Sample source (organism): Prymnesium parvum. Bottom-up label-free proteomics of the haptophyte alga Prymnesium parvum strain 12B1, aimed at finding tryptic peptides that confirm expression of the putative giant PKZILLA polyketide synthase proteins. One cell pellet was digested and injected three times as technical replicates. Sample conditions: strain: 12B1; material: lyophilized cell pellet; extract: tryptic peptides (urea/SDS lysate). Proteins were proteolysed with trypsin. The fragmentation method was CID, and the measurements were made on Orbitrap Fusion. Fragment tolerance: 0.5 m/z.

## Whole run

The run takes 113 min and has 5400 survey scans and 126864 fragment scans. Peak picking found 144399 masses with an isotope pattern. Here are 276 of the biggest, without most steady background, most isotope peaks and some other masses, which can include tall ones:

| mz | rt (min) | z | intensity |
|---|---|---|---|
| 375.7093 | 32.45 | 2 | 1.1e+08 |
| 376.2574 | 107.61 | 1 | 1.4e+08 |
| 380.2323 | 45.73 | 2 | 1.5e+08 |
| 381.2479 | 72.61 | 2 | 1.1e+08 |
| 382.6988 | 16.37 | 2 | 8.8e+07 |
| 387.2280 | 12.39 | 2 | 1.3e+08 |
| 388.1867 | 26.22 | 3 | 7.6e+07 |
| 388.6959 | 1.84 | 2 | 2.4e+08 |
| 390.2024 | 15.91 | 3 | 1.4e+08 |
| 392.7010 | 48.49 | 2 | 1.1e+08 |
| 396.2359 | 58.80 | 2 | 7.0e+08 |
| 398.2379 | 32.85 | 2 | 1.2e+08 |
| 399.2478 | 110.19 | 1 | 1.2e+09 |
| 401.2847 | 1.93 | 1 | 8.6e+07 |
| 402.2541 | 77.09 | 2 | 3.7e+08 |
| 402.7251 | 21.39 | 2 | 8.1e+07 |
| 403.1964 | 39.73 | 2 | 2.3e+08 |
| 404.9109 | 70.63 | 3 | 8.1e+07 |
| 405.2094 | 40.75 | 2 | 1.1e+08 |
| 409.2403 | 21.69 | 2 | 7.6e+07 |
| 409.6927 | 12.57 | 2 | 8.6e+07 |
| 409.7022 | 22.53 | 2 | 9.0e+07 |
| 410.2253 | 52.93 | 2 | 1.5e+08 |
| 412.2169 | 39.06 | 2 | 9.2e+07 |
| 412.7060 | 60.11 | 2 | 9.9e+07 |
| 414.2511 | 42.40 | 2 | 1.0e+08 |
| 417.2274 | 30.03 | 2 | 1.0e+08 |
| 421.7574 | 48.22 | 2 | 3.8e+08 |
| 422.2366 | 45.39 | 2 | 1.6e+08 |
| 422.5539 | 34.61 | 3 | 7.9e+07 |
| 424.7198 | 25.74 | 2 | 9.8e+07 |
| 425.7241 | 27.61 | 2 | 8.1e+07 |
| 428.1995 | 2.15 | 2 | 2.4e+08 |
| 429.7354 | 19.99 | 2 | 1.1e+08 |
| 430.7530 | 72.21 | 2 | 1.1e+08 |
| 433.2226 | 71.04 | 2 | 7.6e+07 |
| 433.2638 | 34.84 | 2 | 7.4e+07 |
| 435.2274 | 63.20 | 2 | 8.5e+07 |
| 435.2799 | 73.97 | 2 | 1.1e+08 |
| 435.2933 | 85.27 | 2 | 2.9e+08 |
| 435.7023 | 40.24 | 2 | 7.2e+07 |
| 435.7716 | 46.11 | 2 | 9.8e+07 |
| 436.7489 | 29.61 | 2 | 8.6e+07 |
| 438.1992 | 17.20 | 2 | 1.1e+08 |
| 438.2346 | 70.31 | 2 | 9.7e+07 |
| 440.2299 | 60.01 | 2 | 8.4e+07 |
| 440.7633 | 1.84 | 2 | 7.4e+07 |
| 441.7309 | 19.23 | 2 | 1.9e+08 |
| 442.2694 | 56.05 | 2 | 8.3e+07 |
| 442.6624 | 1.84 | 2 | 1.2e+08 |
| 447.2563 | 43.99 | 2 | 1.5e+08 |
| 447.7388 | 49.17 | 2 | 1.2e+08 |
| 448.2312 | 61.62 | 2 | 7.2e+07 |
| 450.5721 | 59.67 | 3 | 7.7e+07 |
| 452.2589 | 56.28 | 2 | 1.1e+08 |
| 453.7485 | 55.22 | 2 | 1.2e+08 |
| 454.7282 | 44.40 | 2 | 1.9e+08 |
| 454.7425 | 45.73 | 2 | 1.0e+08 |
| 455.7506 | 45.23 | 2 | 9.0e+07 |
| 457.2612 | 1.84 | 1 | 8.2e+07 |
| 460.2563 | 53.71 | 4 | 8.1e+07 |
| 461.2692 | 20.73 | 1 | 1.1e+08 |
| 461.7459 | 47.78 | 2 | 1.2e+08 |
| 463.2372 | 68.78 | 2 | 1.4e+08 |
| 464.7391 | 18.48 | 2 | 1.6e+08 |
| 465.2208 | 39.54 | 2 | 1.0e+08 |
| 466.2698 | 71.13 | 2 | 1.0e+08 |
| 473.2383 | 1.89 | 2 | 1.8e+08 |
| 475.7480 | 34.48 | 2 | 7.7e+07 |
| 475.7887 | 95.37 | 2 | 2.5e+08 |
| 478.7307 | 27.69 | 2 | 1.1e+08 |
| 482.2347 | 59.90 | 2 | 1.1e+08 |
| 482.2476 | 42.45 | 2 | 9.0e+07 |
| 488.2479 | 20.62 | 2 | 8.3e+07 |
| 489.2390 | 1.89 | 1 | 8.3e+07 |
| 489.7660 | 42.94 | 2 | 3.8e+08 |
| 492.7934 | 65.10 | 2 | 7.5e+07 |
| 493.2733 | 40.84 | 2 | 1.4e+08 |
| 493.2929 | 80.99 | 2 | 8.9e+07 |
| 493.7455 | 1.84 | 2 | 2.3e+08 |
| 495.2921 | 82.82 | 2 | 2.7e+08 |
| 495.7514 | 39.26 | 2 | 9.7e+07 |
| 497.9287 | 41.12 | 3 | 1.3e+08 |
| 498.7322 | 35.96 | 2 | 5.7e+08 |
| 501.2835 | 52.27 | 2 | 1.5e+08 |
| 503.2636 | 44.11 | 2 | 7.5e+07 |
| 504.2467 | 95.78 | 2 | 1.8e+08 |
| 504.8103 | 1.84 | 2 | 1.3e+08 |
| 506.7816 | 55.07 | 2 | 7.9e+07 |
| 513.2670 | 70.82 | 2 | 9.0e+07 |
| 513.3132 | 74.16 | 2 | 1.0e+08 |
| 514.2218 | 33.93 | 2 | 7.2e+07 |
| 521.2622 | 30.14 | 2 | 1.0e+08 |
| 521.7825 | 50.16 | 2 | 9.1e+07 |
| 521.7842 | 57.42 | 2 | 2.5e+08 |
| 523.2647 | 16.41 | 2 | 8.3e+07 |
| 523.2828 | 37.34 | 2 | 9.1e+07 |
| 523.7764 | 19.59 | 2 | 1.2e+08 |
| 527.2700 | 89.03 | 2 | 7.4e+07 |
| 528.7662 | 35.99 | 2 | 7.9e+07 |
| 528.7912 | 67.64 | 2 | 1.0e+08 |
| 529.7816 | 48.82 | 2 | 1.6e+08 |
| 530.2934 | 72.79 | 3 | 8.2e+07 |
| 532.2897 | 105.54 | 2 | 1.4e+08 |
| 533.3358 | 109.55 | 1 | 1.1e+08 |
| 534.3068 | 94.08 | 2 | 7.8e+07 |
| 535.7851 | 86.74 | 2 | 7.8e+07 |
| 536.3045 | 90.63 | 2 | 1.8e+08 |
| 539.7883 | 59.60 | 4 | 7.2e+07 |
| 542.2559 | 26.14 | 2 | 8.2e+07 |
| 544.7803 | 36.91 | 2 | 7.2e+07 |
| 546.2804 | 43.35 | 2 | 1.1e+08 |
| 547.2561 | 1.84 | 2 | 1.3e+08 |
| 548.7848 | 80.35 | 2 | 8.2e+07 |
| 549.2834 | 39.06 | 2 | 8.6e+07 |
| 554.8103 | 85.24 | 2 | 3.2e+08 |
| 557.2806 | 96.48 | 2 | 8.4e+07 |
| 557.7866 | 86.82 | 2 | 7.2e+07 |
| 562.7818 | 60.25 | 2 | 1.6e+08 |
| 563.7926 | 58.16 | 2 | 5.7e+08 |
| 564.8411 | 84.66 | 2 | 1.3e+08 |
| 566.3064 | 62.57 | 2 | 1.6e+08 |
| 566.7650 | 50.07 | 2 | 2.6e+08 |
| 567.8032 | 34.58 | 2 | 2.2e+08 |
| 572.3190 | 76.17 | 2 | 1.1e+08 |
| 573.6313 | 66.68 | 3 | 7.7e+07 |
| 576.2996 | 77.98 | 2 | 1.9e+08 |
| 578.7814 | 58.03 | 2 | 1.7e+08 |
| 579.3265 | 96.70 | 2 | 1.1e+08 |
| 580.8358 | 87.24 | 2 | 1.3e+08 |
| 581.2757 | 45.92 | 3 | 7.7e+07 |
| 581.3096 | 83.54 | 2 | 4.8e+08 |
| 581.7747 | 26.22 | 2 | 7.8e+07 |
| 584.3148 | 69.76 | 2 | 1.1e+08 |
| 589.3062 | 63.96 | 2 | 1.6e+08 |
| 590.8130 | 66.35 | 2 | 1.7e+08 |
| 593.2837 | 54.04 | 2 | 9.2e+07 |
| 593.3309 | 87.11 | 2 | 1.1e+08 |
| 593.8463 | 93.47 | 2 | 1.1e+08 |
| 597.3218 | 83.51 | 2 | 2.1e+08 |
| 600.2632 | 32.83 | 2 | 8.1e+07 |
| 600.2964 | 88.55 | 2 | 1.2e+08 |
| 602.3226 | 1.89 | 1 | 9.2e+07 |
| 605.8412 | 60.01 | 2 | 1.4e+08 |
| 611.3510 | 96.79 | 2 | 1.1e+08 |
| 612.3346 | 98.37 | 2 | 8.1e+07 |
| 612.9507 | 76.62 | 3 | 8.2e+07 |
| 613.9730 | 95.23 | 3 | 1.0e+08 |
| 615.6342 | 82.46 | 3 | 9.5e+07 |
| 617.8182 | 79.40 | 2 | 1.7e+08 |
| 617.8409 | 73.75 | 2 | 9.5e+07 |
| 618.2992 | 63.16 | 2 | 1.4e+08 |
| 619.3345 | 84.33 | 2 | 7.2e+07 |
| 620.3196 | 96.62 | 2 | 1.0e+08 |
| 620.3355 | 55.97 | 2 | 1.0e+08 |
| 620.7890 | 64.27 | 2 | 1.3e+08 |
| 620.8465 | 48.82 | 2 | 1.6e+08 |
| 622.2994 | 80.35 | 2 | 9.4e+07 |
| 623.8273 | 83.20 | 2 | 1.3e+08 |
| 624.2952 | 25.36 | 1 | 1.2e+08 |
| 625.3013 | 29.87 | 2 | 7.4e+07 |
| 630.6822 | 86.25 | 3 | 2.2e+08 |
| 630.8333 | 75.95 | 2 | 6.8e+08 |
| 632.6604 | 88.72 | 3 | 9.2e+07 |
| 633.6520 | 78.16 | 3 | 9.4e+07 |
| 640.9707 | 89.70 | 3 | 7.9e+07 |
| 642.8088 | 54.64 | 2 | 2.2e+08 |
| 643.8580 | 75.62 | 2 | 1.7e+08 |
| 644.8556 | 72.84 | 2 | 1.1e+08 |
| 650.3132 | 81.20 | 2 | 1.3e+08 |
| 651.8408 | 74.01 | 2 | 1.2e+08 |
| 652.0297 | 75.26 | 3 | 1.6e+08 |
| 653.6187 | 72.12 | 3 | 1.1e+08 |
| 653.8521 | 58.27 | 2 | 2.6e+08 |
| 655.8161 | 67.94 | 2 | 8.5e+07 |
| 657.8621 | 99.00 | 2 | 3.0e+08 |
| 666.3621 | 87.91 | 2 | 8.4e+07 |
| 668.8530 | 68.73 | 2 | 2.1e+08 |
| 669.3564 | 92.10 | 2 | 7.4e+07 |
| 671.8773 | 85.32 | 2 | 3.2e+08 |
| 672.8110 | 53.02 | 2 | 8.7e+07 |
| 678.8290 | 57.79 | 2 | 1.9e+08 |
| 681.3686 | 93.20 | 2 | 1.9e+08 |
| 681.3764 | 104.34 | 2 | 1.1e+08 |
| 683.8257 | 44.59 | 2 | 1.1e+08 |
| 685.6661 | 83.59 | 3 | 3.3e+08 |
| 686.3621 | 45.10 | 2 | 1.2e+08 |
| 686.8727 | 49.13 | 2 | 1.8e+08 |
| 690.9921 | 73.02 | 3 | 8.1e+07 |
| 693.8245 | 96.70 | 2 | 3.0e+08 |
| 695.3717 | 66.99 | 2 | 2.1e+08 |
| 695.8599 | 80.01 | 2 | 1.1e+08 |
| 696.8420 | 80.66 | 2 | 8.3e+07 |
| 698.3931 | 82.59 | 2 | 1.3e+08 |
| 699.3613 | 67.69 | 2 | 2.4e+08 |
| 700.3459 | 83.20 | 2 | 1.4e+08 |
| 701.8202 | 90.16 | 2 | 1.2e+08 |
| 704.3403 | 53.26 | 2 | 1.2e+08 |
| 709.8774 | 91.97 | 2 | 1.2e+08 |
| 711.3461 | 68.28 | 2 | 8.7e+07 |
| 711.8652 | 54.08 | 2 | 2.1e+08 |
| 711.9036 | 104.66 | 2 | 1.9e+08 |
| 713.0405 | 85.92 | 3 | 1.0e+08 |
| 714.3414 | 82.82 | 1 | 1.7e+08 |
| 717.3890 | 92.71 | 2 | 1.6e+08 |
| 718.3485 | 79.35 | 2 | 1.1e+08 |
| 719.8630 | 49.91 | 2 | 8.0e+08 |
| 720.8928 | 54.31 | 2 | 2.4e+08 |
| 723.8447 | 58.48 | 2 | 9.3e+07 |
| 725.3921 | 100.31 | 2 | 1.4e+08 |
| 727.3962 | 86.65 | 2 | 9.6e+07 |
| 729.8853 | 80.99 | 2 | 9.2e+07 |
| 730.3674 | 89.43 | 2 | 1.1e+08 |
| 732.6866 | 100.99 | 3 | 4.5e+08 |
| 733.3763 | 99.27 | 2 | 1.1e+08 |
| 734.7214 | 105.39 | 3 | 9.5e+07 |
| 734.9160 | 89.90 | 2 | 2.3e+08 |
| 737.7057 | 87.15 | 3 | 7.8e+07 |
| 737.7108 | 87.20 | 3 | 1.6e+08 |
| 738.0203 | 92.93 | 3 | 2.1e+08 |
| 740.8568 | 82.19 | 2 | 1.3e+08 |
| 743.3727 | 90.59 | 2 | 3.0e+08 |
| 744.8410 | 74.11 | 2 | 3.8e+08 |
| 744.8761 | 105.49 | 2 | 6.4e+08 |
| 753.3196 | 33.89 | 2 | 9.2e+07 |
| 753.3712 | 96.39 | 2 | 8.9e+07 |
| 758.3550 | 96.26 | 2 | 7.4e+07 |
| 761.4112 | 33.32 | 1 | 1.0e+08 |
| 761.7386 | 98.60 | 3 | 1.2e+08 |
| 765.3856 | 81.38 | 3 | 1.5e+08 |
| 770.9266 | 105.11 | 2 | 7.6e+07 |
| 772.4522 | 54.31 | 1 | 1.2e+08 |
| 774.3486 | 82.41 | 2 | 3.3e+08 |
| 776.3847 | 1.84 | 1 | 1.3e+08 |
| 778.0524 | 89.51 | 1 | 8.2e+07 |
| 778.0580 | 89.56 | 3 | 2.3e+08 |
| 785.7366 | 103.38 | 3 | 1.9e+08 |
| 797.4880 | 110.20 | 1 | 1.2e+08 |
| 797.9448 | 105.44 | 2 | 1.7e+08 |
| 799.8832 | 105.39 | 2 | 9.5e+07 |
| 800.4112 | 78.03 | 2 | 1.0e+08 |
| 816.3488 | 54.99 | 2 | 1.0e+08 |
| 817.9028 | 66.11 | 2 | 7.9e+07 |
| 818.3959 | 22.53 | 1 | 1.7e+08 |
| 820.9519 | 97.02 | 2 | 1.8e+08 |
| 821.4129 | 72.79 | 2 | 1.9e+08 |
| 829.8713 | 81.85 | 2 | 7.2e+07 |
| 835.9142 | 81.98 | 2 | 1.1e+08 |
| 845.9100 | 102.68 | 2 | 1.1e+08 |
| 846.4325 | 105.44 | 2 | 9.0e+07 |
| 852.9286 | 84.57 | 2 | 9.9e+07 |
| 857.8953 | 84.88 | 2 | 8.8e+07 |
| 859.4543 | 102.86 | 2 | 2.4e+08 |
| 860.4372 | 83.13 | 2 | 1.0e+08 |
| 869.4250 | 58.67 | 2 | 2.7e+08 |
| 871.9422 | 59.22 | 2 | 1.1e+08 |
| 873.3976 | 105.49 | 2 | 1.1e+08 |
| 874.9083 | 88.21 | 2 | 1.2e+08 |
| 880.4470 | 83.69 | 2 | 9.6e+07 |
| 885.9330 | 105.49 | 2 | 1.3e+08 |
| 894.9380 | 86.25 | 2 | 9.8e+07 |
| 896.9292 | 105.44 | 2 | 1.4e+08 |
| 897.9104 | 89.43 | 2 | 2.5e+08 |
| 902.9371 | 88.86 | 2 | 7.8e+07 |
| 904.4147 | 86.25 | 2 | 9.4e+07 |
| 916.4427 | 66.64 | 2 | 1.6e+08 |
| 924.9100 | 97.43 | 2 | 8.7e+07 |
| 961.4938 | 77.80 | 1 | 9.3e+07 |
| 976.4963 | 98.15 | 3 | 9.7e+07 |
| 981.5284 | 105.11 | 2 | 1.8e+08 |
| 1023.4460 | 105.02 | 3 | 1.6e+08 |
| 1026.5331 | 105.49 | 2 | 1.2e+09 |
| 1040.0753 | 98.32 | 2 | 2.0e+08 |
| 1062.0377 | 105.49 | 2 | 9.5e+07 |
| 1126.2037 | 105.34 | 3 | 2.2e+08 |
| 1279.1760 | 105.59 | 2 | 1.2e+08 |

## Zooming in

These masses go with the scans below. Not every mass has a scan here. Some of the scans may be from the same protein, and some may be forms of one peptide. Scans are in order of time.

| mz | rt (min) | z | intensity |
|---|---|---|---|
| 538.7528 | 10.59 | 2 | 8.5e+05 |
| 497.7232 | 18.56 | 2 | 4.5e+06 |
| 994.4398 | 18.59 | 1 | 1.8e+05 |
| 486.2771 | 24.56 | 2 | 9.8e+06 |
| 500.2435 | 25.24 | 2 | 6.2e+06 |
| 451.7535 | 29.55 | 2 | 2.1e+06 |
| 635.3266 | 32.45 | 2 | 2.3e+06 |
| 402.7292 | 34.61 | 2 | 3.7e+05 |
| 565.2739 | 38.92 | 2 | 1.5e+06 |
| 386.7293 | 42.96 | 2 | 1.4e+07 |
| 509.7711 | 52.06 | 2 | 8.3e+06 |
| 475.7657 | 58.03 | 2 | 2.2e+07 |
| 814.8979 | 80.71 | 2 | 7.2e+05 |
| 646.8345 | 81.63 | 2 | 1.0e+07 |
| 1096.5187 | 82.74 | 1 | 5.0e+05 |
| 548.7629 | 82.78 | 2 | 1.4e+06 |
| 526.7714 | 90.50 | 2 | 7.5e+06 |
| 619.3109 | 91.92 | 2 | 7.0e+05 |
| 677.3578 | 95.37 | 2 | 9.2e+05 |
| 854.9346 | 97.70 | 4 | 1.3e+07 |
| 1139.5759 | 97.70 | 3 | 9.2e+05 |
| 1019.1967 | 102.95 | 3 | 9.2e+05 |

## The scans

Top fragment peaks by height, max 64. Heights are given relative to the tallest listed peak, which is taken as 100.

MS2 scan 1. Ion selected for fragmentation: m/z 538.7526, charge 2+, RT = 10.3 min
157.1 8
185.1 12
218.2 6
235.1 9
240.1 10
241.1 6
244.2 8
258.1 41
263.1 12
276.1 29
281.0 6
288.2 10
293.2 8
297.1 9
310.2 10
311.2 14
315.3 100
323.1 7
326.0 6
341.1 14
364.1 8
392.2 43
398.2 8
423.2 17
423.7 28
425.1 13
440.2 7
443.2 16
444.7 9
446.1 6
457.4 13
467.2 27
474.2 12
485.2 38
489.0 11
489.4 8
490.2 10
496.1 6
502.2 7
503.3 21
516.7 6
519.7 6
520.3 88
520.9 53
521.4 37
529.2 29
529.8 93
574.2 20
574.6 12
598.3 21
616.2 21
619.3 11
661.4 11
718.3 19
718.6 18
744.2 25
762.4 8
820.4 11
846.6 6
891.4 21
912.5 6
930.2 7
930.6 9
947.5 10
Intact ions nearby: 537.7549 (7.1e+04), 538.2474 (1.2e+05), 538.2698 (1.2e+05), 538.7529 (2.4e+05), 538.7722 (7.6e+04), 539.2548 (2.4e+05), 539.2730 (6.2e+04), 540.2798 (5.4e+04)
Identified fragments: {"218.2": "y2", "315.3": "y3", "443.2": "y4", "574.2": "y5", "661.4": "y6", "718.3": "y7", "846.6": "y8", "423.7": "y8^2", "947.5": "y9", "503.3": "b5", "762.4": "b7", "297.1": "y3-H2O", "341.1": "b3-H2O", "398.2": "b4-H2O", "485.2": "b5-H2O", "616.2": "b6-H2O", "744.2": "b7-H2O", "912.5": "b9-H2O", "930.6": "b9 or y9-NH3", "529.8": "parent-H2O^2"}
Possible identities: {"ETQGSMQPAK": "secure, 99%"}
Source protein: HTH myb-type domain-containing protein (AB1Y20_007865, A0AB34IT42)

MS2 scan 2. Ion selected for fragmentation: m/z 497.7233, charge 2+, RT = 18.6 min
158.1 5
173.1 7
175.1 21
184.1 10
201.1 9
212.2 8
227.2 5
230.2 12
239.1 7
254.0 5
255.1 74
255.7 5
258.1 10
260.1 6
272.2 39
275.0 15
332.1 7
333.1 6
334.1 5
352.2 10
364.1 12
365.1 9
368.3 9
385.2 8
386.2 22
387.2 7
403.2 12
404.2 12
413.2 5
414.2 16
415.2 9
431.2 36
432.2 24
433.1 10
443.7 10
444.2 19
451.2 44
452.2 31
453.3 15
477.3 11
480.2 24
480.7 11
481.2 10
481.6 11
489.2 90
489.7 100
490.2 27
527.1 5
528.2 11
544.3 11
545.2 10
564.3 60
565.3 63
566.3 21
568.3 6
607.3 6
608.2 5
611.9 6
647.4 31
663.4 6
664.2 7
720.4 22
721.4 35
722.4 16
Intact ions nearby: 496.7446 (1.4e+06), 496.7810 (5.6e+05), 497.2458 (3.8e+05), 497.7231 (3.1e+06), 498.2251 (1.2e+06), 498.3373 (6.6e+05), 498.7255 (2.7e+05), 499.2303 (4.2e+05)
Identified fragments: {"364.1": "y3", "451.2": "y4", "564.3": "y5", "663.4": "y6", "720.4": "y7", "275.0": "b2", "332.1": "b3", "431.2": "b4", "544.3": "b5", "258.1": "b2-NH3", "413.2": "b4-H2O", "414.2": "b4-NH3", "403.2": "a4", "489.2": "parent-H2O^2", "489.7": "parent-NH3^2"}
Possible identities: {"C(+57.02)NGVISC(+57.02)GK": "secure, 99%"}
Source protein: Enoyl reductase (ER) domain-containing protein (AB1Y20_014474, A0AB34IGV4)

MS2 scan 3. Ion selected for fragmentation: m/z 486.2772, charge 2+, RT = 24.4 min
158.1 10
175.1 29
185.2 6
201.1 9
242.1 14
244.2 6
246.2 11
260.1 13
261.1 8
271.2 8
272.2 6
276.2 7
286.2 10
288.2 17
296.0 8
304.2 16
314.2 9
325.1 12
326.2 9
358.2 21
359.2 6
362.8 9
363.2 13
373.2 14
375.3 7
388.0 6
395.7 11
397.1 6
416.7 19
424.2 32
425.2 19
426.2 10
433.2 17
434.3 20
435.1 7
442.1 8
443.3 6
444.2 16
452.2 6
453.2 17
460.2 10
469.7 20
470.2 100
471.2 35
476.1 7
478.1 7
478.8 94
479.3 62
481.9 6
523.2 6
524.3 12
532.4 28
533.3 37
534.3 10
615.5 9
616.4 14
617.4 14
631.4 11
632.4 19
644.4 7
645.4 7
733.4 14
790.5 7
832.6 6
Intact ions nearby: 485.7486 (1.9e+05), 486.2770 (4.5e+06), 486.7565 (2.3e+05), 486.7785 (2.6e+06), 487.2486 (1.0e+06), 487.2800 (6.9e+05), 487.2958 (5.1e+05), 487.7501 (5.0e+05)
Identified fragments: {"175.1": "y1", "288.2": "y2", "185.2": "b2", "242.1": "b3", "470.2": "b5", "158.1": "y1-NH3", "271.2": "y2-NH3", "452.2": "b5-H2O", "471.2": "b5 M+1"}
Possible identities: {"ALGIDDVLR": "favoured, 75%"}
Source protein: RNA helicase (AB1Y20_005172, A0AB34J543), if the peptide is right

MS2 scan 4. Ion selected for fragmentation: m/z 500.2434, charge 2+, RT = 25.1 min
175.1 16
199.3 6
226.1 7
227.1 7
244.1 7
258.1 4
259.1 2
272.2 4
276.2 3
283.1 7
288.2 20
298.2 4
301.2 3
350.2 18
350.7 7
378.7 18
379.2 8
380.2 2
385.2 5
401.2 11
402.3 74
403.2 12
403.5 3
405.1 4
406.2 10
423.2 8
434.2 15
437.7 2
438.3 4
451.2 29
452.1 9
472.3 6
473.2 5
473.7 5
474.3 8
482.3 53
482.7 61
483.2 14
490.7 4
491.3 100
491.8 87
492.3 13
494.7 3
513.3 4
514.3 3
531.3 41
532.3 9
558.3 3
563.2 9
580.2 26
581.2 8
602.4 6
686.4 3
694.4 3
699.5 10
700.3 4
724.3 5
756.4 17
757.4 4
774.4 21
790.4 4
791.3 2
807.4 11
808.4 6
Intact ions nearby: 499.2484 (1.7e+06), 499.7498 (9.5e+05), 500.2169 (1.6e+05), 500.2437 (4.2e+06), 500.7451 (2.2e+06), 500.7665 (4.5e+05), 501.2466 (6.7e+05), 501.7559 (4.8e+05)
Identified fragments: {"175.1": "y1", "288.2": "y2", "402.3": "y3", "531.3": "y4", "699.5": "y6", "350.2": "y6^2", "756.4": "y7", "378.7": "y7^2", "244.1": "b2", "301.2": "b3", "385.2": "y3-NH3", "513.3": "y4-H2O", "226.1": "b2-H2O", "227.1": "b2-NH3", "283.1": "b3-H2O", "451.2": "b5-H2O", "580.2": "b6-H2O", "694.4": "b7-H2O", "807.4": "b8-H2O", "491.3": "parent-H2O^2", "403.2": "y3 M+1", "452.1": "b5-H2O M+1", "532.3": "y4 M+1", "581.2": "b6-H2O M+1", "700.3": "y6 M+1", "757.4": "y7 M+1"}
Possible identities: {"ENGPAENLR": "secure, 99%"}
Source protein: Enoyl reductase (ER) domain-containing protein (AB1Y20_014474, A0AB34IGV4)

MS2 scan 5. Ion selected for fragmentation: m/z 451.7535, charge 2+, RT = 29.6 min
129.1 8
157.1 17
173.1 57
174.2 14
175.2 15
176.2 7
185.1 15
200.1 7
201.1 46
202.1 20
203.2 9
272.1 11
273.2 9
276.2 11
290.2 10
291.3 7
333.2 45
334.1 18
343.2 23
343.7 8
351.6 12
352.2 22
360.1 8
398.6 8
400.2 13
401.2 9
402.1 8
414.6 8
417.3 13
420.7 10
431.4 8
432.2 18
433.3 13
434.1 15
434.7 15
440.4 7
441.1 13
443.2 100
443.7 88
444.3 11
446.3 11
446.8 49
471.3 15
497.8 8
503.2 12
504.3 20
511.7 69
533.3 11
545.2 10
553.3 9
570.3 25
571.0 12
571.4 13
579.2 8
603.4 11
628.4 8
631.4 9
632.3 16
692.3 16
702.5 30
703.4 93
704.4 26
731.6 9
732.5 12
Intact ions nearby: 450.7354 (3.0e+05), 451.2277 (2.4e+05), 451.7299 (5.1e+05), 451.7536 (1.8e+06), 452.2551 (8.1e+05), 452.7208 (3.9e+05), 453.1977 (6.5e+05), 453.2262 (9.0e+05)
Identified fragments: {"175.2": "y1", "276.2": "y2", "333.2": "y3", "432.2": "y4", "503.2": "y5", "631.4": "y6", "702.5": "y7", "201.1": "b2", "272.1": "b3", "400.2": "b4", "471.3": "b5", "570.3": "b6", "157.1": "y1-H2O", "173.1": "a2", "443.2": "parent-H2O^2", "443.7": "parent-NH3^2"}
Possible identities: {"SIAQAVGTR": "secure, 99%"}
Source protein: HTH myb-type domain-containing protein (AB1Y20_007865, A0AB34IT42)

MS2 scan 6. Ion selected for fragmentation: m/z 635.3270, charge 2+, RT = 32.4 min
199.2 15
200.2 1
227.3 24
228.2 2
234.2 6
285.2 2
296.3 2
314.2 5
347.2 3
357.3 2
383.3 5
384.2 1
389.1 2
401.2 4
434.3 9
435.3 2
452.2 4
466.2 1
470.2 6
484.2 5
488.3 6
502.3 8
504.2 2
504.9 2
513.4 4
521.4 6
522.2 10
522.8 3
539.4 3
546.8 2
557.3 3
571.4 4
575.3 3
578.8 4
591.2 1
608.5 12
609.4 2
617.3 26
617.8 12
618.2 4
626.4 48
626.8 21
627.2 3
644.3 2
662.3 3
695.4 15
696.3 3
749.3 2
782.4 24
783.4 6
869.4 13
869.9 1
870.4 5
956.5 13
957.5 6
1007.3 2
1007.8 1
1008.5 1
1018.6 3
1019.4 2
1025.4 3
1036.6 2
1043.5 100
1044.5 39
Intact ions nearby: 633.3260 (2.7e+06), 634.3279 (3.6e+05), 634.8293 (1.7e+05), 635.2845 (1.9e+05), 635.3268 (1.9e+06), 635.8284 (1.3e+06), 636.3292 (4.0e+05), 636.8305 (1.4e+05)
Identified fragments: {"234.2": "y2", "347.2": "y3", "434.3": "y4", "521.4": "y5", "608.5": "y6", "695.4": "y7", "782.4": "y8", "869.4": "y9", "956.5": "y10", "1043.5": "y11", "522.2": "y11^2", "578.8": "y12^2", "227.3": "b2", "314.2": "b3", "401.2": "b4", "488.3": "b5", "575.3": "b6", "662.3": "b7", "504.2": "y5-NH3", "383.3": "b4-H2O", "470.2": "b5-H2O", "557.3": "b6-H2O", "1018.6": "b11-H2O", "199.2": "a2", "626.4": "parent-H2O^2", "384.2": "b4-H2O M+1", "609.4": "y6 M+1", "696.3": "y7 M+1", "783.4": "y8 M+1", "957.5": "y10 M+1", "1044.5": "y11 M+1"}
Possible identities: {"LLSSSSSSSSLSK": "secure, 99%"}
Source protein: Uncharacterized protein (AB1Y20_020958, A0AB34JKX5)

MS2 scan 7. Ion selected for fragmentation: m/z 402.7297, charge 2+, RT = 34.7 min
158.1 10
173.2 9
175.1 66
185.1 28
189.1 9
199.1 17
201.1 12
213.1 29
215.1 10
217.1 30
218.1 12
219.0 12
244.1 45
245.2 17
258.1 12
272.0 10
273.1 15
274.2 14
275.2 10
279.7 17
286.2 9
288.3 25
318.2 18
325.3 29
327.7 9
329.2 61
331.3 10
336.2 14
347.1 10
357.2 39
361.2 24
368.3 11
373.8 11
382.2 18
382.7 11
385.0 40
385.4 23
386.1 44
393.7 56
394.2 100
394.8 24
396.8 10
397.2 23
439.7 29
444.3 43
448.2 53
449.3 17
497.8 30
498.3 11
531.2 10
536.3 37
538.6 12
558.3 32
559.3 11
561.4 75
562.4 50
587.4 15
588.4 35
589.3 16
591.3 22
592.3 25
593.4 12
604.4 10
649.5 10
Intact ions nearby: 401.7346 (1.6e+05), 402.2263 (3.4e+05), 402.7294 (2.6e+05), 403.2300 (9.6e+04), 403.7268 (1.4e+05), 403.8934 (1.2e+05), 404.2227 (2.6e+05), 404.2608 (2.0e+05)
Identified fragments: {"175.1": "y1", "274.2": "y2", "361.2": "y3", "448.2": "y4", "561.4": "y5", "244.1": "b3", "357.2": "b4", "444.3": "b5", "531.2": "b6", "158.1": "y1-NH3", "393.7": "parent-H2O^2", "449.3": "y4 M+1"}
Possible identities: {"SGVLSSVR": "secure, 98%"}
Source protein: RRM domain-containing protein (AB1Y20_007904, A0AB34IV74)

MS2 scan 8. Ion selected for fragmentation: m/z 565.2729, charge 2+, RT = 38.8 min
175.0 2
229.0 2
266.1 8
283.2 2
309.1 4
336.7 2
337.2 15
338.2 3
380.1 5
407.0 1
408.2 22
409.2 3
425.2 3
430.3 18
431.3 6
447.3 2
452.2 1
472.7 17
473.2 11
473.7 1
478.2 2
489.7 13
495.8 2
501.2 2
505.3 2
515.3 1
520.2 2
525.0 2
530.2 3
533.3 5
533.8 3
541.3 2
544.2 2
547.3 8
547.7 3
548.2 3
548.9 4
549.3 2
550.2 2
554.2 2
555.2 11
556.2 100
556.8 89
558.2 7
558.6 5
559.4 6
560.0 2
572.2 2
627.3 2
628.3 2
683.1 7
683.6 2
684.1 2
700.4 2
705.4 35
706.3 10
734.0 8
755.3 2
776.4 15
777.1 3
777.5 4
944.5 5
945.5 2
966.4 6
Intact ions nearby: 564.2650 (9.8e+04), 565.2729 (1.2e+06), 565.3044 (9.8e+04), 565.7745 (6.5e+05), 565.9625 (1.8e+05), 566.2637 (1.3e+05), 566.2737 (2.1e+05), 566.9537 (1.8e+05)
Identified fragments: {"430.3": "y3", "558.2": "y4", "705.4": "y5", "776.4": "y6", "944.5": "y8", "472.7": "y8^2", "425.2": "b5", "572.2": "b6", "700.4": "b7", "541.3": "y4-NH3", "266.1": "b3-NH3", "337.2": "b4-NH3", "408.2": "b5-NH3", "554.2": "b6-H2O", "555.2": "b6-NH3", "966.4": "b9-NH3", "556.2": "parent-H2O^2", "409.2": "b5-NH3 M+1", "431.3": "y3 M+1", "706.3": "y5 M+1", "945.5": "y8 M+1"}
Possible identities: {"QGPAAM(+15.99)QPWK": "secure, 99%"}
Source protein: Enoyl reductase (ER) domain-containing protein (AB1Y20_014474, A0AB34IGV4)

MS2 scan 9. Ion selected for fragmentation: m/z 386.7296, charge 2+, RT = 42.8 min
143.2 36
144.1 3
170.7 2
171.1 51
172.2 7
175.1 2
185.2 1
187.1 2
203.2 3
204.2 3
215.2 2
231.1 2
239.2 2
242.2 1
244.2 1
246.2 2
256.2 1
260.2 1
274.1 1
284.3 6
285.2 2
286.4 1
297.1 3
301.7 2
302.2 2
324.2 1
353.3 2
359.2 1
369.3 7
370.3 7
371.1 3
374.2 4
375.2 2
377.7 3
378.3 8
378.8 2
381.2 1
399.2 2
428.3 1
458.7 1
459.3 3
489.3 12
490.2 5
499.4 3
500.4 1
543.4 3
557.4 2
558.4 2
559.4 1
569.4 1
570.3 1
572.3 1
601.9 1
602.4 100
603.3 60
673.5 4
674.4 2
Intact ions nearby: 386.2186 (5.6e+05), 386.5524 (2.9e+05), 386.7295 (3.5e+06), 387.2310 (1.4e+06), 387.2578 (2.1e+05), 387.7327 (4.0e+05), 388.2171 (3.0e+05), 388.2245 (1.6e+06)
Identified fragments: {"374.2": "y3", "489.3": "y4", "602.4": "y5", "301.7": "y5^2", "673.5": "y6", "171.1": "b2", "284.3": "b3", "143.2": "a2", "490.2": "y4 M+1", "674.4": "y6 M+1"}
Possible identities: {"VALDNLK": "uncertain, 55%", "AVIDGIGK": "outside chance, 15%"}
Different peptides fit this precursor.

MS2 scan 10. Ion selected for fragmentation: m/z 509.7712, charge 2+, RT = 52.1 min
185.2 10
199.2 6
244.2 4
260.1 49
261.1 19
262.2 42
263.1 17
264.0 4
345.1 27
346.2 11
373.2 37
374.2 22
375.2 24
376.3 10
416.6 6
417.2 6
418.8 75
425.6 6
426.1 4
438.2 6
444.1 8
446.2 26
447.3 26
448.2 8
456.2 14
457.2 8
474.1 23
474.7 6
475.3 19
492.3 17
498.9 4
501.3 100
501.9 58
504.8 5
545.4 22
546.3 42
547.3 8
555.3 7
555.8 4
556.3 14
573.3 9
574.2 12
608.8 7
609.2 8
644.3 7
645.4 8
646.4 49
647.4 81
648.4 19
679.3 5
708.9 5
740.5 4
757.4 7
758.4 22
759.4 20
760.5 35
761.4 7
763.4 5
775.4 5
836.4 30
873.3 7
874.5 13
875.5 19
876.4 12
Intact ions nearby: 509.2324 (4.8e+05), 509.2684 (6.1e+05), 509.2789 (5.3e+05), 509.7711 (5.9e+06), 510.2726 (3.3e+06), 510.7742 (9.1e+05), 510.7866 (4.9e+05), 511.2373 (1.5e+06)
Identified fragments: {"262.2": "y2", "375.2": "y3", "446.2": "y4", "545.4": "y5", "646.4": "y6", "759.4": "y7", "874.5": "y8", "260.1": "b3", "373.2": "b4", "474.1": "b5", "573.3": "b6", "644.3": "b7", "757.4": "b8", "244.2": "y2-H2O", "456.2": "b5-H2O", "555.3": "b6-H2O", "345.1": "a4"}
Possible identities: {"SGDLTVAIDK": "secure, 99%"}
Source protein: Enoyl reductase (ER) domain-containing protein (AB1Y20_014474, A0AB34IGV4)

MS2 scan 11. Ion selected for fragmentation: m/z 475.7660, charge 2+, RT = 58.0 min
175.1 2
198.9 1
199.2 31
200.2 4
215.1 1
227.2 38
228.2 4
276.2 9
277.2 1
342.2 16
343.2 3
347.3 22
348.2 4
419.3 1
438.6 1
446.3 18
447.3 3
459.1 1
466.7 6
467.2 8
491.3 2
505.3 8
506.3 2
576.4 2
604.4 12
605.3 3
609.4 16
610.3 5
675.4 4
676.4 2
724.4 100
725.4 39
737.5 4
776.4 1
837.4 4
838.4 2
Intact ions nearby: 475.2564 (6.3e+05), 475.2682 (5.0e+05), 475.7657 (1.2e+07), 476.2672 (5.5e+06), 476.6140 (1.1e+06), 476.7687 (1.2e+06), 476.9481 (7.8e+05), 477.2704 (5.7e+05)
Identified fragments: {"175.1": "y1", "276.2": "y2", "347.3": "y3", "446.3": "y4", "609.4": "y5", "724.4": "y6", "837.4": "y7", "227.2": "b2", "342.2": "b3", "505.3": "b4", "604.4": "b5", "675.4": "b6", "776.4": "b7", "199.2": "a2", "466.7": "parent-H2O^2", "447.3": "y4 M+1", "506.3": "b4 M+1", "605.3": "b5 M+1", "610.3": "y5 M+1", "676.4": "b6 M+1", "725.4": "y6 M+1", "838.4": "y7 M+1"}
Possible identities: {"LLDYVATR": "secure, 99%"}
Source protein: Enoyl reductase (ER) domain-containing protein (AB1Y20_014474, A0AB34IGV4)

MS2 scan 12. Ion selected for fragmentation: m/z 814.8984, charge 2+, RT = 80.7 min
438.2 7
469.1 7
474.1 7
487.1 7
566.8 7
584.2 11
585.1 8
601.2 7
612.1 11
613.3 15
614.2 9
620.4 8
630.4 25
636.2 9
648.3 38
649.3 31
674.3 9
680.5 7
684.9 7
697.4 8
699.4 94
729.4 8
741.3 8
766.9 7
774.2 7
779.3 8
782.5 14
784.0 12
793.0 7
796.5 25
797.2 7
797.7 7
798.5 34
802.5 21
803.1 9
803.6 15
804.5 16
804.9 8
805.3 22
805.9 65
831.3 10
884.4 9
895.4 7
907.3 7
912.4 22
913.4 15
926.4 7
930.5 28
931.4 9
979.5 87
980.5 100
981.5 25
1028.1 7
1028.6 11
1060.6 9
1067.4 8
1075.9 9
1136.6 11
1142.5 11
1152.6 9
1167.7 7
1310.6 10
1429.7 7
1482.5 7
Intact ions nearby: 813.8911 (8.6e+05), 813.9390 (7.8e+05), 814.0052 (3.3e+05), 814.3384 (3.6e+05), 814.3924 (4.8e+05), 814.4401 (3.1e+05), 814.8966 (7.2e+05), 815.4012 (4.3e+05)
Identified fragments: {"699.4": "y6", "798.5": "y7", "1028.6": "y9", "1429.7": "y12", "487.1": "b4", "601.2": "b5", "831.3": "b7", "930.5": "b8", "1310.6": "y11-H2O", "584.2": "b5-NH3", "912.4": "b8-H2O", "674.3": "a6", "1142.5": "b10 or y10", "805.9": "parent-H2O^2", "931.4": "b8 M+1"}
Possible identities: {"AQTWNTEVPDLQAR": "probable, 85%"}
Source protein: J domain-containing protein (AB1Y20_000525, A0AB34K889)

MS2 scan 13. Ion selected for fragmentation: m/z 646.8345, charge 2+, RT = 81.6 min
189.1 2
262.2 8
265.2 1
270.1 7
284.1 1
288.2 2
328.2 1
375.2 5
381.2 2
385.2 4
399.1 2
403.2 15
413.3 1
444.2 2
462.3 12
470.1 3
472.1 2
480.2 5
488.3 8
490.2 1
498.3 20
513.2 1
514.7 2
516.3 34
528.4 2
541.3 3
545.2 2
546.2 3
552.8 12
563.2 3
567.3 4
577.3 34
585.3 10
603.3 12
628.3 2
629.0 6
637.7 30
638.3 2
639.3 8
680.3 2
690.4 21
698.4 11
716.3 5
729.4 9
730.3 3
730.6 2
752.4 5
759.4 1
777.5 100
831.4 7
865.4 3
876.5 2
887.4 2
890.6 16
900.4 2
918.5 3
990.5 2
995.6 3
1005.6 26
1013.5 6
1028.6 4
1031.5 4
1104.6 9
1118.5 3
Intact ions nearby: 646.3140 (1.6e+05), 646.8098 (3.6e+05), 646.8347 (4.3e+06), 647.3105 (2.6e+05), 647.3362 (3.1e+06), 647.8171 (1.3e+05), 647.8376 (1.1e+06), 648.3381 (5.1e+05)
Identified fragments: {"262.2": "y2", "462.3": "y4", "577.3": "y5", "690.4": "y6", "777.5": "y7", "890.6": "y8", "1005.6": "y9", "1104.6": "y10", "552.8": "y10^2", "189.1": "b2", "403.2": "b4", "516.3": "b5", "603.3": "b6", "716.3": "b7", "831.4": "b8", "918.5": "b9", "1031.5": "b10", "1118.5": "b11", "444.2": "y4-H2O", "270.1": "b3-H2O", "385.2": "b4-H2O", "498.3": "b5-H2O", "585.3": "b6-H2O", "698.4": "b7-H2O", "900.4": "b9-H2O", "1013.5": "b10-H2O", "488.3": "a5", "637.7": "parent-H2O^2"}
Possible identities: {"STVDISIDSLSR": "secure, 99%"}
Source protein: Enoyl reductase (ER) domain-containing protein (AB1Y20_014474, A0AB34IGV4)

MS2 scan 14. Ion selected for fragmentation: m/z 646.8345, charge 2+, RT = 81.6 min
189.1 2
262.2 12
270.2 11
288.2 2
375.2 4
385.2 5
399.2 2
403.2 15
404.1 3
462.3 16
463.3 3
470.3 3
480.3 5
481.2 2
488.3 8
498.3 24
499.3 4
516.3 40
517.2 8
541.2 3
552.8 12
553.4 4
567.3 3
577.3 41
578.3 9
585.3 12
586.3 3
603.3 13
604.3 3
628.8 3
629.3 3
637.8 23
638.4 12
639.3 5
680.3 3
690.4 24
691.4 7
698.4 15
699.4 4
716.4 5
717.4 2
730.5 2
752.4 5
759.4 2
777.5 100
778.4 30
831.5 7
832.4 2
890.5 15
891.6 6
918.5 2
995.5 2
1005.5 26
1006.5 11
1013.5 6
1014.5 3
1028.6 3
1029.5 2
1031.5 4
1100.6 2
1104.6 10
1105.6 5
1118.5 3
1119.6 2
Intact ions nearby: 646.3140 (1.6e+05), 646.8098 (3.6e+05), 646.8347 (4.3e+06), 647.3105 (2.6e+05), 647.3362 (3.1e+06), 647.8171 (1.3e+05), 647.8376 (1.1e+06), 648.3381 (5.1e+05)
The same precursor as scan 13 and at about the same time. The peaks in common include scan 13's y4, y5, y6, y7, y8, y9, y10 and y10^2.
Identified fragments: {"262.2": "y2", "462.3": "y4", "577.3": "y5", "690.4": "y6", "777.5": "y7", "890.5": "y8", "1005.5": "y9", "1104.6": "y10", "552.8": "y10^2", "189.1": "b2", "288.2": "b3", "403.2": "b4", "516.3": "b5", "603.3": "b6", "716.4": "b7", "831.5": "b8", "918.5": "b9", "1031.5": "b10", "1118.5": "b11", "759.4": "y7-H2O", "270.2": "b3-H2O", "385.2": "b4-H2O", "498.3": "b5-H2O", "585.3": "b6-H2O", "698.4": "b7-H2O", "1013.5": "b10-H2O", "1100.6": "b11-H2O", "488.3": "a5", "637.8": "parent-H2O^2", "404.1": "b4 M+1", "463.3": "y4 M+1", "517.2": "b5 M+1", "578.3": "y5 M+1", "586.3": "b6-H2O M+1", "604.3": "b6 M+1", "691.4": "y6 M+1", "699.4": "b7-H2O M+1", "717.4": "b7 M+1", "778.4": "y7 M+1", "832.4": "b8 M+1", "891.6": "y8 M+1", "1006.5": "y9 M+1", "1014.5": "b10-H2O M+1", "1105.6": "y10 M+1", "1119.6": "b11 M+1"}
Possible identities: {"STVDISIDSLSR": "secure, 99%"}
Source protein: Enoyl reductase (ER) domain-containing protein (AB1Y20_014474, A0AB34IGV4)

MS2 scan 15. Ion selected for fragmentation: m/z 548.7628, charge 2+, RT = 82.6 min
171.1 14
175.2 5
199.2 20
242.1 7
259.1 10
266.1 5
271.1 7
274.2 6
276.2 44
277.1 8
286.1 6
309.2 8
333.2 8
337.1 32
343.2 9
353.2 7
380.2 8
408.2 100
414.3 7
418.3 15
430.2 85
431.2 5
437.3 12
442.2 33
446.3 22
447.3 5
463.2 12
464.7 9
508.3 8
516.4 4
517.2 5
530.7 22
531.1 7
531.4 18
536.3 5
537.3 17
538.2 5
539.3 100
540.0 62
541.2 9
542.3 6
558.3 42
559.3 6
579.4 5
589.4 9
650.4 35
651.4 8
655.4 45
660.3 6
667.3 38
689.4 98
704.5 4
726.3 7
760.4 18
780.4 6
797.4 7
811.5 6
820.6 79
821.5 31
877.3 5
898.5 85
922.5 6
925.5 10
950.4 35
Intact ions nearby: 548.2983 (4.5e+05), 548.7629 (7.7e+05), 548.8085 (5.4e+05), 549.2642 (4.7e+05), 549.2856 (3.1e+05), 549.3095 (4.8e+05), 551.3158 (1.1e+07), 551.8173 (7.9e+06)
Relative to scan 8, the neutral mass is about 33.02 Da lighter. Recurring here: that scan's y3 and y4. Shifted by that mass: that scan's b6 to 539.3, b7 to 667.3.
Identified fragments: {"333.2": "y2", "430.2": "y3", "558.3": "y4", "689.4": "y5", "760.4": "y6", "464.7": "y8^2", "266.1": "b3", "337.1": "b4", "408.2": "b5", "539.3": "b6", "667.3": "b7", "950.4": "b9", "541.2": "y4-NH3", "309.2": "a4", "380.2": "a5", "540.0": "parent-H2O^2", "431.2": "y3 M+1", "559.3": "y4 M+1"}
Possible identities: {"(-17.03)-QGPAAMQPWK": "secure, 99%"}
Source protein: Enoyl reductase (ER) domain-containing protein (AB1Y20_014474, A0AB34IGV4)

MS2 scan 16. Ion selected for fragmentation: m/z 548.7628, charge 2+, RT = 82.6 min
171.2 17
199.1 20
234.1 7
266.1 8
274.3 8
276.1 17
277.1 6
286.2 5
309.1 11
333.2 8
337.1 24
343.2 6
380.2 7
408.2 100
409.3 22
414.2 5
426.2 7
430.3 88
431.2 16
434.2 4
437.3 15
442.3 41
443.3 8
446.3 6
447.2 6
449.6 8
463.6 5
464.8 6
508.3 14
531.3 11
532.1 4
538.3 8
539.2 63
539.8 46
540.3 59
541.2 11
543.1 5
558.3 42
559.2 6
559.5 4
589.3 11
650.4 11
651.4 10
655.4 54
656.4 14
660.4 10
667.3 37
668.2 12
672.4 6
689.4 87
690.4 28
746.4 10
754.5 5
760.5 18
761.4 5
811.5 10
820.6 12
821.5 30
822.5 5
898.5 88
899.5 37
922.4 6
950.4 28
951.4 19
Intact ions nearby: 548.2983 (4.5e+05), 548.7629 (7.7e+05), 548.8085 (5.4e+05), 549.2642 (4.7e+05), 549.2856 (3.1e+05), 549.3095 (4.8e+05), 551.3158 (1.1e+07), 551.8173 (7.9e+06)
Same precursor as scan 15 and at about the same time. The peaks in common include scan 15's b7, b9, y2, y3, y4, y5, y6 and y8^2.
Identified fragments: {"333.2": "y2", "430.3": "y3", "558.3": "y4", "689.4": "y5", "760.5": "y6", "464.8": "y8^2", "266.1": "b3", "337.1": "b4", "408.2": "b5", "539.2": "b6", "667.3": "b7", "950.4": "b9", "672.4": "y5-NH3", "746.4": "b8-H2O", "309.1": "a4", "380.2": "a5", "922.4": "a9", "539.8": "parent-H2O^2", "409.3": "b5 M+1", "431.2": "y3 M+1", "559.2": "y4 M+1", "668.2": "b7 M+1", "690.4": "y5 M+1", "761.4": "y6 M+1", "951.4": "b9 M+1"}
Possible identities: {"(-17.03)-QGPAAMQPWK": "secure, 99%"}
Source protein: Enoyl reductase (ER) domain-containing protein (AB1Y20_014474, A0AB34IGV4)

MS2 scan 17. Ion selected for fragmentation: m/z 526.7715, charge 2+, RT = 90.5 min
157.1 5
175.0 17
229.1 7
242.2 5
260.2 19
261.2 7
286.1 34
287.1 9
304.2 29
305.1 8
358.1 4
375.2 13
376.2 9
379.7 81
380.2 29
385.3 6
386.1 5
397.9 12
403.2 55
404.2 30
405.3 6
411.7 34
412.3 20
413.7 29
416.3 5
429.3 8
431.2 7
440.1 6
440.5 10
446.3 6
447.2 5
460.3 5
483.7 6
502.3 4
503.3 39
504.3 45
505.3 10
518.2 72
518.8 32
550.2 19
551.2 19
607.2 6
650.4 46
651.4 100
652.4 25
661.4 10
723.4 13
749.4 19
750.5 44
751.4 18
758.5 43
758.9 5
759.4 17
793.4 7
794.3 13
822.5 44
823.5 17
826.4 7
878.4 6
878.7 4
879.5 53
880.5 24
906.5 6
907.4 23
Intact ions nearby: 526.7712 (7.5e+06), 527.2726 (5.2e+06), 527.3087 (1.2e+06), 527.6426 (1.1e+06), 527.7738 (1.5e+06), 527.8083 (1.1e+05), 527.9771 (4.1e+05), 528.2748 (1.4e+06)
Identified fragments: {"260.2": "y2", "446.3": "y3", "503.3": "y4", "650.4": "y5", "749.4": "y6", "175.0": "b2", "304.2": "b3", "403.2": "b4", "550.2": "b5", "607.2": "b6", "793.4": "b7", "906.5": "b8", "242.2": "y2-H2O", "429.3": "y3-NH3", "157.1": "b2-H2O", "286.1": "b3-H2O", "385.3": "b4-H2O", "375.2": "y6^2 or a4", "518.2": "parent-H2O^2"}
Possible identities: {"SSEVFGWIK": "secure, 99%"}
Source protein: Enoyl reductase (ER) domain-containing protein (AB1Y20_014474, A0AB34IGV4)

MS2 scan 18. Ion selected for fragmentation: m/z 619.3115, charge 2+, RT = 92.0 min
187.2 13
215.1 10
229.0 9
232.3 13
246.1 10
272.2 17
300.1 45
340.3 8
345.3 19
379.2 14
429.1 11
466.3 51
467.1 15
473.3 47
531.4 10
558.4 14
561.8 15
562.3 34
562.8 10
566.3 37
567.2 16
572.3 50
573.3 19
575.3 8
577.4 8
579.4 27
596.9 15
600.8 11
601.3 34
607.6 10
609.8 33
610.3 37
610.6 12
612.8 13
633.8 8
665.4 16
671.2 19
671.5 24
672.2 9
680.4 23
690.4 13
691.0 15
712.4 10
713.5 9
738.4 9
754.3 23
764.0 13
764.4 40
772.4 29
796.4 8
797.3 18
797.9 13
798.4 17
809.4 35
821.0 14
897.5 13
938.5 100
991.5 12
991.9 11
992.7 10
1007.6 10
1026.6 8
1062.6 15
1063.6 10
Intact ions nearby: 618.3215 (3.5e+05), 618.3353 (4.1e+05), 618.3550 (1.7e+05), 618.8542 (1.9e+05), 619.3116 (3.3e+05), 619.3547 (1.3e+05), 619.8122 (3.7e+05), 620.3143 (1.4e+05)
Identified fragments: {"232.3": "y2", "379.2": "y3", "466.3": "y4", "579.4": "y5", "680.4": "y6", "809.4": "y7", "938.5": "y8", "300.1": "b2", "429.1": "b3", "558.4": "b4", "772.4": "b6", "272.2": "a2", "610.3": "parent-H2O^2", "467.1": "y4 M+1"}
Possible identities: {"LWEETISFGR": "secure, 99%"}
Source protein: Uncharacterized protein (AB1Y20_020958, A0AB34JKX5)

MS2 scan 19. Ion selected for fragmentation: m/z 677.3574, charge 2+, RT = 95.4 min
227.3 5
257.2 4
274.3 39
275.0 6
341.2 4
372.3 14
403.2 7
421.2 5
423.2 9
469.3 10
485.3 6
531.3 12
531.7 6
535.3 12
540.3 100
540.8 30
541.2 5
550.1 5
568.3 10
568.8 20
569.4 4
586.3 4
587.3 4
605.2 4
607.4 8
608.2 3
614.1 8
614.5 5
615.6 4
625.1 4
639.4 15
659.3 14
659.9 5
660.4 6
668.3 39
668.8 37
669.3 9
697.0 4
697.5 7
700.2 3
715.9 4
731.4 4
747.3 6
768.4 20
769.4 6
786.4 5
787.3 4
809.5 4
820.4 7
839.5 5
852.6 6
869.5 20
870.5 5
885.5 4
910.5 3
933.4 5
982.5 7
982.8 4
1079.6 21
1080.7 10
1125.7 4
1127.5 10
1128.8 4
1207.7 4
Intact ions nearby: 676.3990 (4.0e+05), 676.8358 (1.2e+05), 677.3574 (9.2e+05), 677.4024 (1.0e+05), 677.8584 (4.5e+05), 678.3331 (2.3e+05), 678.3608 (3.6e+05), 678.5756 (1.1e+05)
Identified fragments: {"341.2": "y3", "469.3": "y4", "639.4": "y6", "768.4": "y7", "869.5": "y8", "1079.6": "y10", "540.3": "y10^2", "614.1": "y11^2", "372.3": "b3", "485.3": "b4", "586.3": "b5", "786.4": "b7", "885.5": "b8", "1207.7": "b11", "257.2": "b2-H2O", "697.5": "b6-H2O", "568.3": "y5 or b5-H2O", "668.3": "parent-H2O^2", "769.4": "y7 M+1", "870.5": "y8 M+1", "1080.7": "y10 M+1"}
Possible identities: {"(+27.99)-VFPLTEAVQGHK": "probable, 85%"}
Source protein: Enoyl reductase (ER) domain-containing protein (AB1Y20_014474, A0AB34IGV4)

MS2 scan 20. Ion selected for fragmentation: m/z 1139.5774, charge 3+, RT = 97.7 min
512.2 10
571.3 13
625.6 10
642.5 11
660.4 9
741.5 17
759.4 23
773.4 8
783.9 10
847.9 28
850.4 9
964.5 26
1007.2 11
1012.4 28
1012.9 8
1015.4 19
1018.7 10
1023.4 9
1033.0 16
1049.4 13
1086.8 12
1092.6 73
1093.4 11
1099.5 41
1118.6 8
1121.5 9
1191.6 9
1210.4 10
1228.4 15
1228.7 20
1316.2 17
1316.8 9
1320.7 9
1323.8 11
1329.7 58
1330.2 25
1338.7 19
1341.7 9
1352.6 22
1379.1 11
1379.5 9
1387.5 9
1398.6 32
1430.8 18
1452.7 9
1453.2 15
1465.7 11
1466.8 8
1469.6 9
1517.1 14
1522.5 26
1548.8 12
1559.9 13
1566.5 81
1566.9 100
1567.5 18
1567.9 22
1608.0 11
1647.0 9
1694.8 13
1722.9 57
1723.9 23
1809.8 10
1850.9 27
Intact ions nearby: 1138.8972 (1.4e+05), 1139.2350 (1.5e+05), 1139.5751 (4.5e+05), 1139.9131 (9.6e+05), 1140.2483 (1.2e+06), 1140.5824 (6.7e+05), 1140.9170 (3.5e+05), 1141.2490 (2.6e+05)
Identified fragments: {"1012.4": "y8", "1099.5": "y9", "1228.7": "y10", "1341.7": "y11", "1398.6": "y12", "1469.6": "y13", "1566.9": "y14", "783.9": "y14^2", "1694.8": "y15", "847.9": "y15^2", "1809.8": "y16", "1033.0": "y19^2", "1329.7": "y24^2", "1379.1": "y25^2", "1517.1": "y27^2", "1049.4": "y28^3", "660.4": "b6", "759.4": "b7", "1352.6": "b12", "1465.7": "b13", "1608.0": "b15", "1722.9": "b16", "1850.9": "b17", "1316.2": "b25^2", "1452.7": "y26^2 or y13-NH3", "1466.8": "b13 M+1", "1723.9": "b16 M+1"}
Possible identities: {"AVTLQFVPQRPDIAADKPAGLESPEYEAFEK": "secure, 99%"}
Source protein: Enoyl reductase (ER) domain-containing protein (AB1Y20_014474, A0AB34IGV4)

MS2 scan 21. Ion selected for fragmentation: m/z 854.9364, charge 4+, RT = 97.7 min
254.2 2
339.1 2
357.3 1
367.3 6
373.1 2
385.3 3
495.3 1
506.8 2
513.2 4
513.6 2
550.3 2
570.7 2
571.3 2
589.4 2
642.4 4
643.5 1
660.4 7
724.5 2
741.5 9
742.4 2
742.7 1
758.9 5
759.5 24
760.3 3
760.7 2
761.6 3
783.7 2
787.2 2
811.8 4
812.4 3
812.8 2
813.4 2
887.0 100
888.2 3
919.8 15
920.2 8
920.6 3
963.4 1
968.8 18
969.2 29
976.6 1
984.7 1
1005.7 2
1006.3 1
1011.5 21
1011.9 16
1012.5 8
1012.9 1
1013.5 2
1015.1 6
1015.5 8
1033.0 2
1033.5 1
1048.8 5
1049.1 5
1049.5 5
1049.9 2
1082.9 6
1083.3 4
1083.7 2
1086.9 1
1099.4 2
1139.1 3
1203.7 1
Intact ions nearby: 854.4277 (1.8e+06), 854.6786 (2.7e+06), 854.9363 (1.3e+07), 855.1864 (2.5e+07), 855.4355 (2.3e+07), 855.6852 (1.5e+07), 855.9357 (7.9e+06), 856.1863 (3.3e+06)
Identified fragments: {"550.3": "y9^2", "1139.1": "y21^2", "887.0": "y24^3", "919.8": "y25^3", "968.8": "y26^3", "1011.5": "y27^3", "385.3": "b4", "513.2": "b5", "660.4": "b6", "759.5": "b7", "367.3": "b4-H2O", "642.4": "b6-H2O", "741.5": "b7-H2O", "643.5": "b6-H2O M+1", "742.4": "b7-H2O M+1", "760.3": "b7 M+1"}
Possible identities: {"AVTLQFVPQRPDIAADKPAGLESPEYEAFEK": "probable, 90%"}
Source protein: Enoyl reductase (ER) domain-containing protein (AB1Y20_014474, A0AB34IGV4)

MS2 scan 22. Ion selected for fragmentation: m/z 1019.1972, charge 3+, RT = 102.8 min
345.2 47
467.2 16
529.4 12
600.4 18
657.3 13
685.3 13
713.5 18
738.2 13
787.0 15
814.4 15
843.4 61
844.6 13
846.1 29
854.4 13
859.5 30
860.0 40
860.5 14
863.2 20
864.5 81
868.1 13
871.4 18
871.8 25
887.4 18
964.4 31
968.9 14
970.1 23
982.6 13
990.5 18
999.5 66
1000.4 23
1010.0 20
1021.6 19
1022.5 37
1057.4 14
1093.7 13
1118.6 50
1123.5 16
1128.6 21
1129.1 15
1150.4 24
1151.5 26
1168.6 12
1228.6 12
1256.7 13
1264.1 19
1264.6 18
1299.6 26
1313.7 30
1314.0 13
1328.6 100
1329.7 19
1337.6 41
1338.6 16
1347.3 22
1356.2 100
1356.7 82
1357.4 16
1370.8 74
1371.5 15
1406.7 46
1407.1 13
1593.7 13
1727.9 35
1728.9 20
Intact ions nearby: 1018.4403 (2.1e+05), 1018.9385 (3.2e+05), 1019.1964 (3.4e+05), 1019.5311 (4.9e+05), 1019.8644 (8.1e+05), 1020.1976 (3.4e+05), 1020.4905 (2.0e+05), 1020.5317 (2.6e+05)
Identified fragments: {"345.2": "y3", "529.4": "y5", "600.4": "y6", "814.4": "y8", "999.5": "y11", "1128.6": "y12", "1256.7": "y13", "1313.7": "y14", "657.3": "y14^2", "1370.8": "y15", "1727.9": "y18", "864.5": "y18^2", "990.5": "b10", "1118.6": "b11", "1328.6": "b13", "787.0": "b15^2", "843.4": "b16^2", "964.4": "b19^2", "1057.4": "b21^2", "1228.6": "b25^2", "1264.1": "b26^2", "1299.6": "b27^2", "1356.2": "b28^2", "1406.7": "b29^2", "854.4": "y9-NH3", "982.6": "y11-NH3", "871.4": "b9-H2O", "1347.3": "b28-H2O^2", "713.5": "y7 or b14^2", "1000.4": "y11 M+1", "1329.7": "b13 M+1", "1728.9": "y18 M+1"}
Possible identities: {"KGPAM(+15.99)GPAYTQPLPFIGGQEGAGTIAAITPK": "secure, 99%"}
Source protein: Enoyl reductase (ER) domain-containing protein (AB1Y20_014474, A0AB34IGV4)

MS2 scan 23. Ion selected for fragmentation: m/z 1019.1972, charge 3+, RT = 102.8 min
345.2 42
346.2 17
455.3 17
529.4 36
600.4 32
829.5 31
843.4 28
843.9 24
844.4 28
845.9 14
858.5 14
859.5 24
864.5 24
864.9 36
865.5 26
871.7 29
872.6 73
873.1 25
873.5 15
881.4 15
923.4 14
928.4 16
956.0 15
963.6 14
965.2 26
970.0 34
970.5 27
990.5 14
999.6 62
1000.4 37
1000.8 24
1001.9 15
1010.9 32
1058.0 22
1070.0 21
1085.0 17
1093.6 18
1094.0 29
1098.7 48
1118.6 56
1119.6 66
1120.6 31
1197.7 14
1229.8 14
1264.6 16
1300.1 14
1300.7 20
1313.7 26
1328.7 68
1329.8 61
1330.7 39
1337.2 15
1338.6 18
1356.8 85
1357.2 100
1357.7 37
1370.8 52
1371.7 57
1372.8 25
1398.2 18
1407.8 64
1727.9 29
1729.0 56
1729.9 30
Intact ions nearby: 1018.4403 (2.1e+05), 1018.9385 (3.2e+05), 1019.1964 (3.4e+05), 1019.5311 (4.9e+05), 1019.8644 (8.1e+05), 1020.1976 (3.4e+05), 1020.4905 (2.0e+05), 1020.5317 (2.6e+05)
The same precursor as scan 22 and at about the same time. Shared peaks include that scan's y3, y5, y6, y11, y14, y15, y18 and y18^2.
Identified fragments: {"345.2": "y3", "529.4": "y5", "600.4": "y6", "871.7": "y9", "999.6": "y11", "1313.7": "y14", "1370.8": "y15", "1727.9": "y18", "864.9": "y18^2", "970.0": "y20^2", "990.5": "b10", "1118.6": "b11", "1328.7": "b13", "843.4": "b16^2", "1058.0": "b21^2", "1264.6": "b26^2", "1300.1": "b27^2", "1197.7": "b12-H2O", "1407.8": "b14-H2O", "1300.7": "a13", "1398.2": "b29-NH3^2 or b29-H2O^2", "1329.8": "b13 M+1"}
Possible identities: {"KGPAM(+15.99)GPAYTQPLPFIGGQEGAGTIAAITPK": "probable, 90%"}
Source protein: Enoyl reductase (ER) domain-containing protein (AB1Y20_014474, A0AB34IGV4)

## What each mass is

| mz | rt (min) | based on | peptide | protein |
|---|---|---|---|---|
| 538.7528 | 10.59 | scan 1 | ETQGSMQPAK | HTH myb-type domain-containing protein (A0AB34IT42) |
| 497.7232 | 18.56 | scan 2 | C(+57.02)NGVISC(+57.02)GK | Enoyl reductase (ER) domain-containing protein (A0AB34IGV4) |
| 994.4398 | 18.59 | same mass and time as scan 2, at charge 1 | C(+57.02)NGVISC(+57.02)GK | Enoyl reductase (ER) domain-containing protein (A0AB34IGV4) |
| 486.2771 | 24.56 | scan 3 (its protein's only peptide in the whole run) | ALGIDDVLR (uncertain) | RNA helicase (A0AB34J543), if the peptide is right (rests on one peptide) |
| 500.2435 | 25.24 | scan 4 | ENGPAENLR | Enoyl reductase (ER) domain-containing protein (A0AB34IGV4) |
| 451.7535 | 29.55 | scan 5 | SIAQAVGTR | HTH myb-type domain-containing protein (A0AB34IT42) |
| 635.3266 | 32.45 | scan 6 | LLSSSSSSSSLSK | Uncharacterized protein (A0AB34JKX5) |
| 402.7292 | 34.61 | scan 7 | SGVLSSVR | RRM domain-containing protein (A0AB34IV74) |
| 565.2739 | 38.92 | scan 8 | QGPAAM(+15.99)QPWK | Enoyl reductase (ER) domain-containing protein (A0AB34IGV4) |
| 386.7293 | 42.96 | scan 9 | VALDNLK (uncertain) | - |
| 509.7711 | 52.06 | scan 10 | SGDLTVAIDK | Enoyl reductase (ER) domain-containing protein (A0AB34IGV4) |
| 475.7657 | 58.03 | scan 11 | LLDYVATR | Enoyl reductase (ER) domain-containing protein (A0AB34IGV4) |
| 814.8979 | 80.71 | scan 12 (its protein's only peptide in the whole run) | AQTWNTEVPDLQAR | J domain-containing protein (A0AB34K889) (rests on one peptide) |
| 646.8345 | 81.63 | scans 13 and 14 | STVDISIDSLSR | Enoyl reductase (ER) domain-containing protein (A0AB34IGV4) |
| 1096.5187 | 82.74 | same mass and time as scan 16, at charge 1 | (-17.03)-QGPAAMQPWK | Enoyl reductase (ER) domain-containing protein (A0AB34IGV4) |
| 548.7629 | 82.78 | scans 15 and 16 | (-17.03)-QGPAAMQPWK | Enoyl reductase (ER) domain-containing protein (A0AB34IGV4) |
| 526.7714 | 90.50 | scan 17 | SSEVFGWIK | Enoyl reductase (ER) domain-containing protein (A0AB34IGV4) |
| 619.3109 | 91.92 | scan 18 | LWEETISFGR | Uncharacterized protein (A0AB34JKX5) |
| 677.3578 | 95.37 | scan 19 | (+27.99)-VFPLTEAVQGHK | Enoyl reductase (ER) domain-containing protein (A0AB34IGV4) |
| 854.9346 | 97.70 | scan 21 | AVTLQFVPQRPDIAADKPAGLESPEYEAFEK | Enoyl reductase (ER) domain-containing protein (A0AB34IGV4) |
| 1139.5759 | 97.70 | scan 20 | AVTLQFVPQRPDIAADKPAGLESPEYEAFEK | Enoyl reductase (ER) domain-containing protein (A0AB34IGV4) |
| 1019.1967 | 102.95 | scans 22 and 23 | KGPAM(+15.99)GPAYTQPLPFIGGQEGAGTIAAITPK | Enoyl reductase (ER) domain-containing protein (A0AB34IGV4) |

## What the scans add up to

- Scans 1 and 5: 2 peptides of HTH myb-type domain-containing protein (AB1Y20_007865, A0AB34IT42). These scans cover residues 172-180 and 199-208 of its 280 residues.
- Scans 2, 4, 8, 10, 11, 13, 14, 15, 16, 17, 19, 20, 21, 22 and 23: 10 peptides of Enoyl reductase (ER) domain-containing protein (AB1Y20_014474, A0AB34IGV4). These scans cover residues 80-110, 173-191, 302-310, 343-373, 530-541, 575-582 and 589-619 of its 634 residues.
- Scans 6 and 18: 2 peptides of Uncharacterized protein (AB1Y20_020958, A0AB34JKX5). These scans cover residues 29-41 and 83-92 of its 93 residues.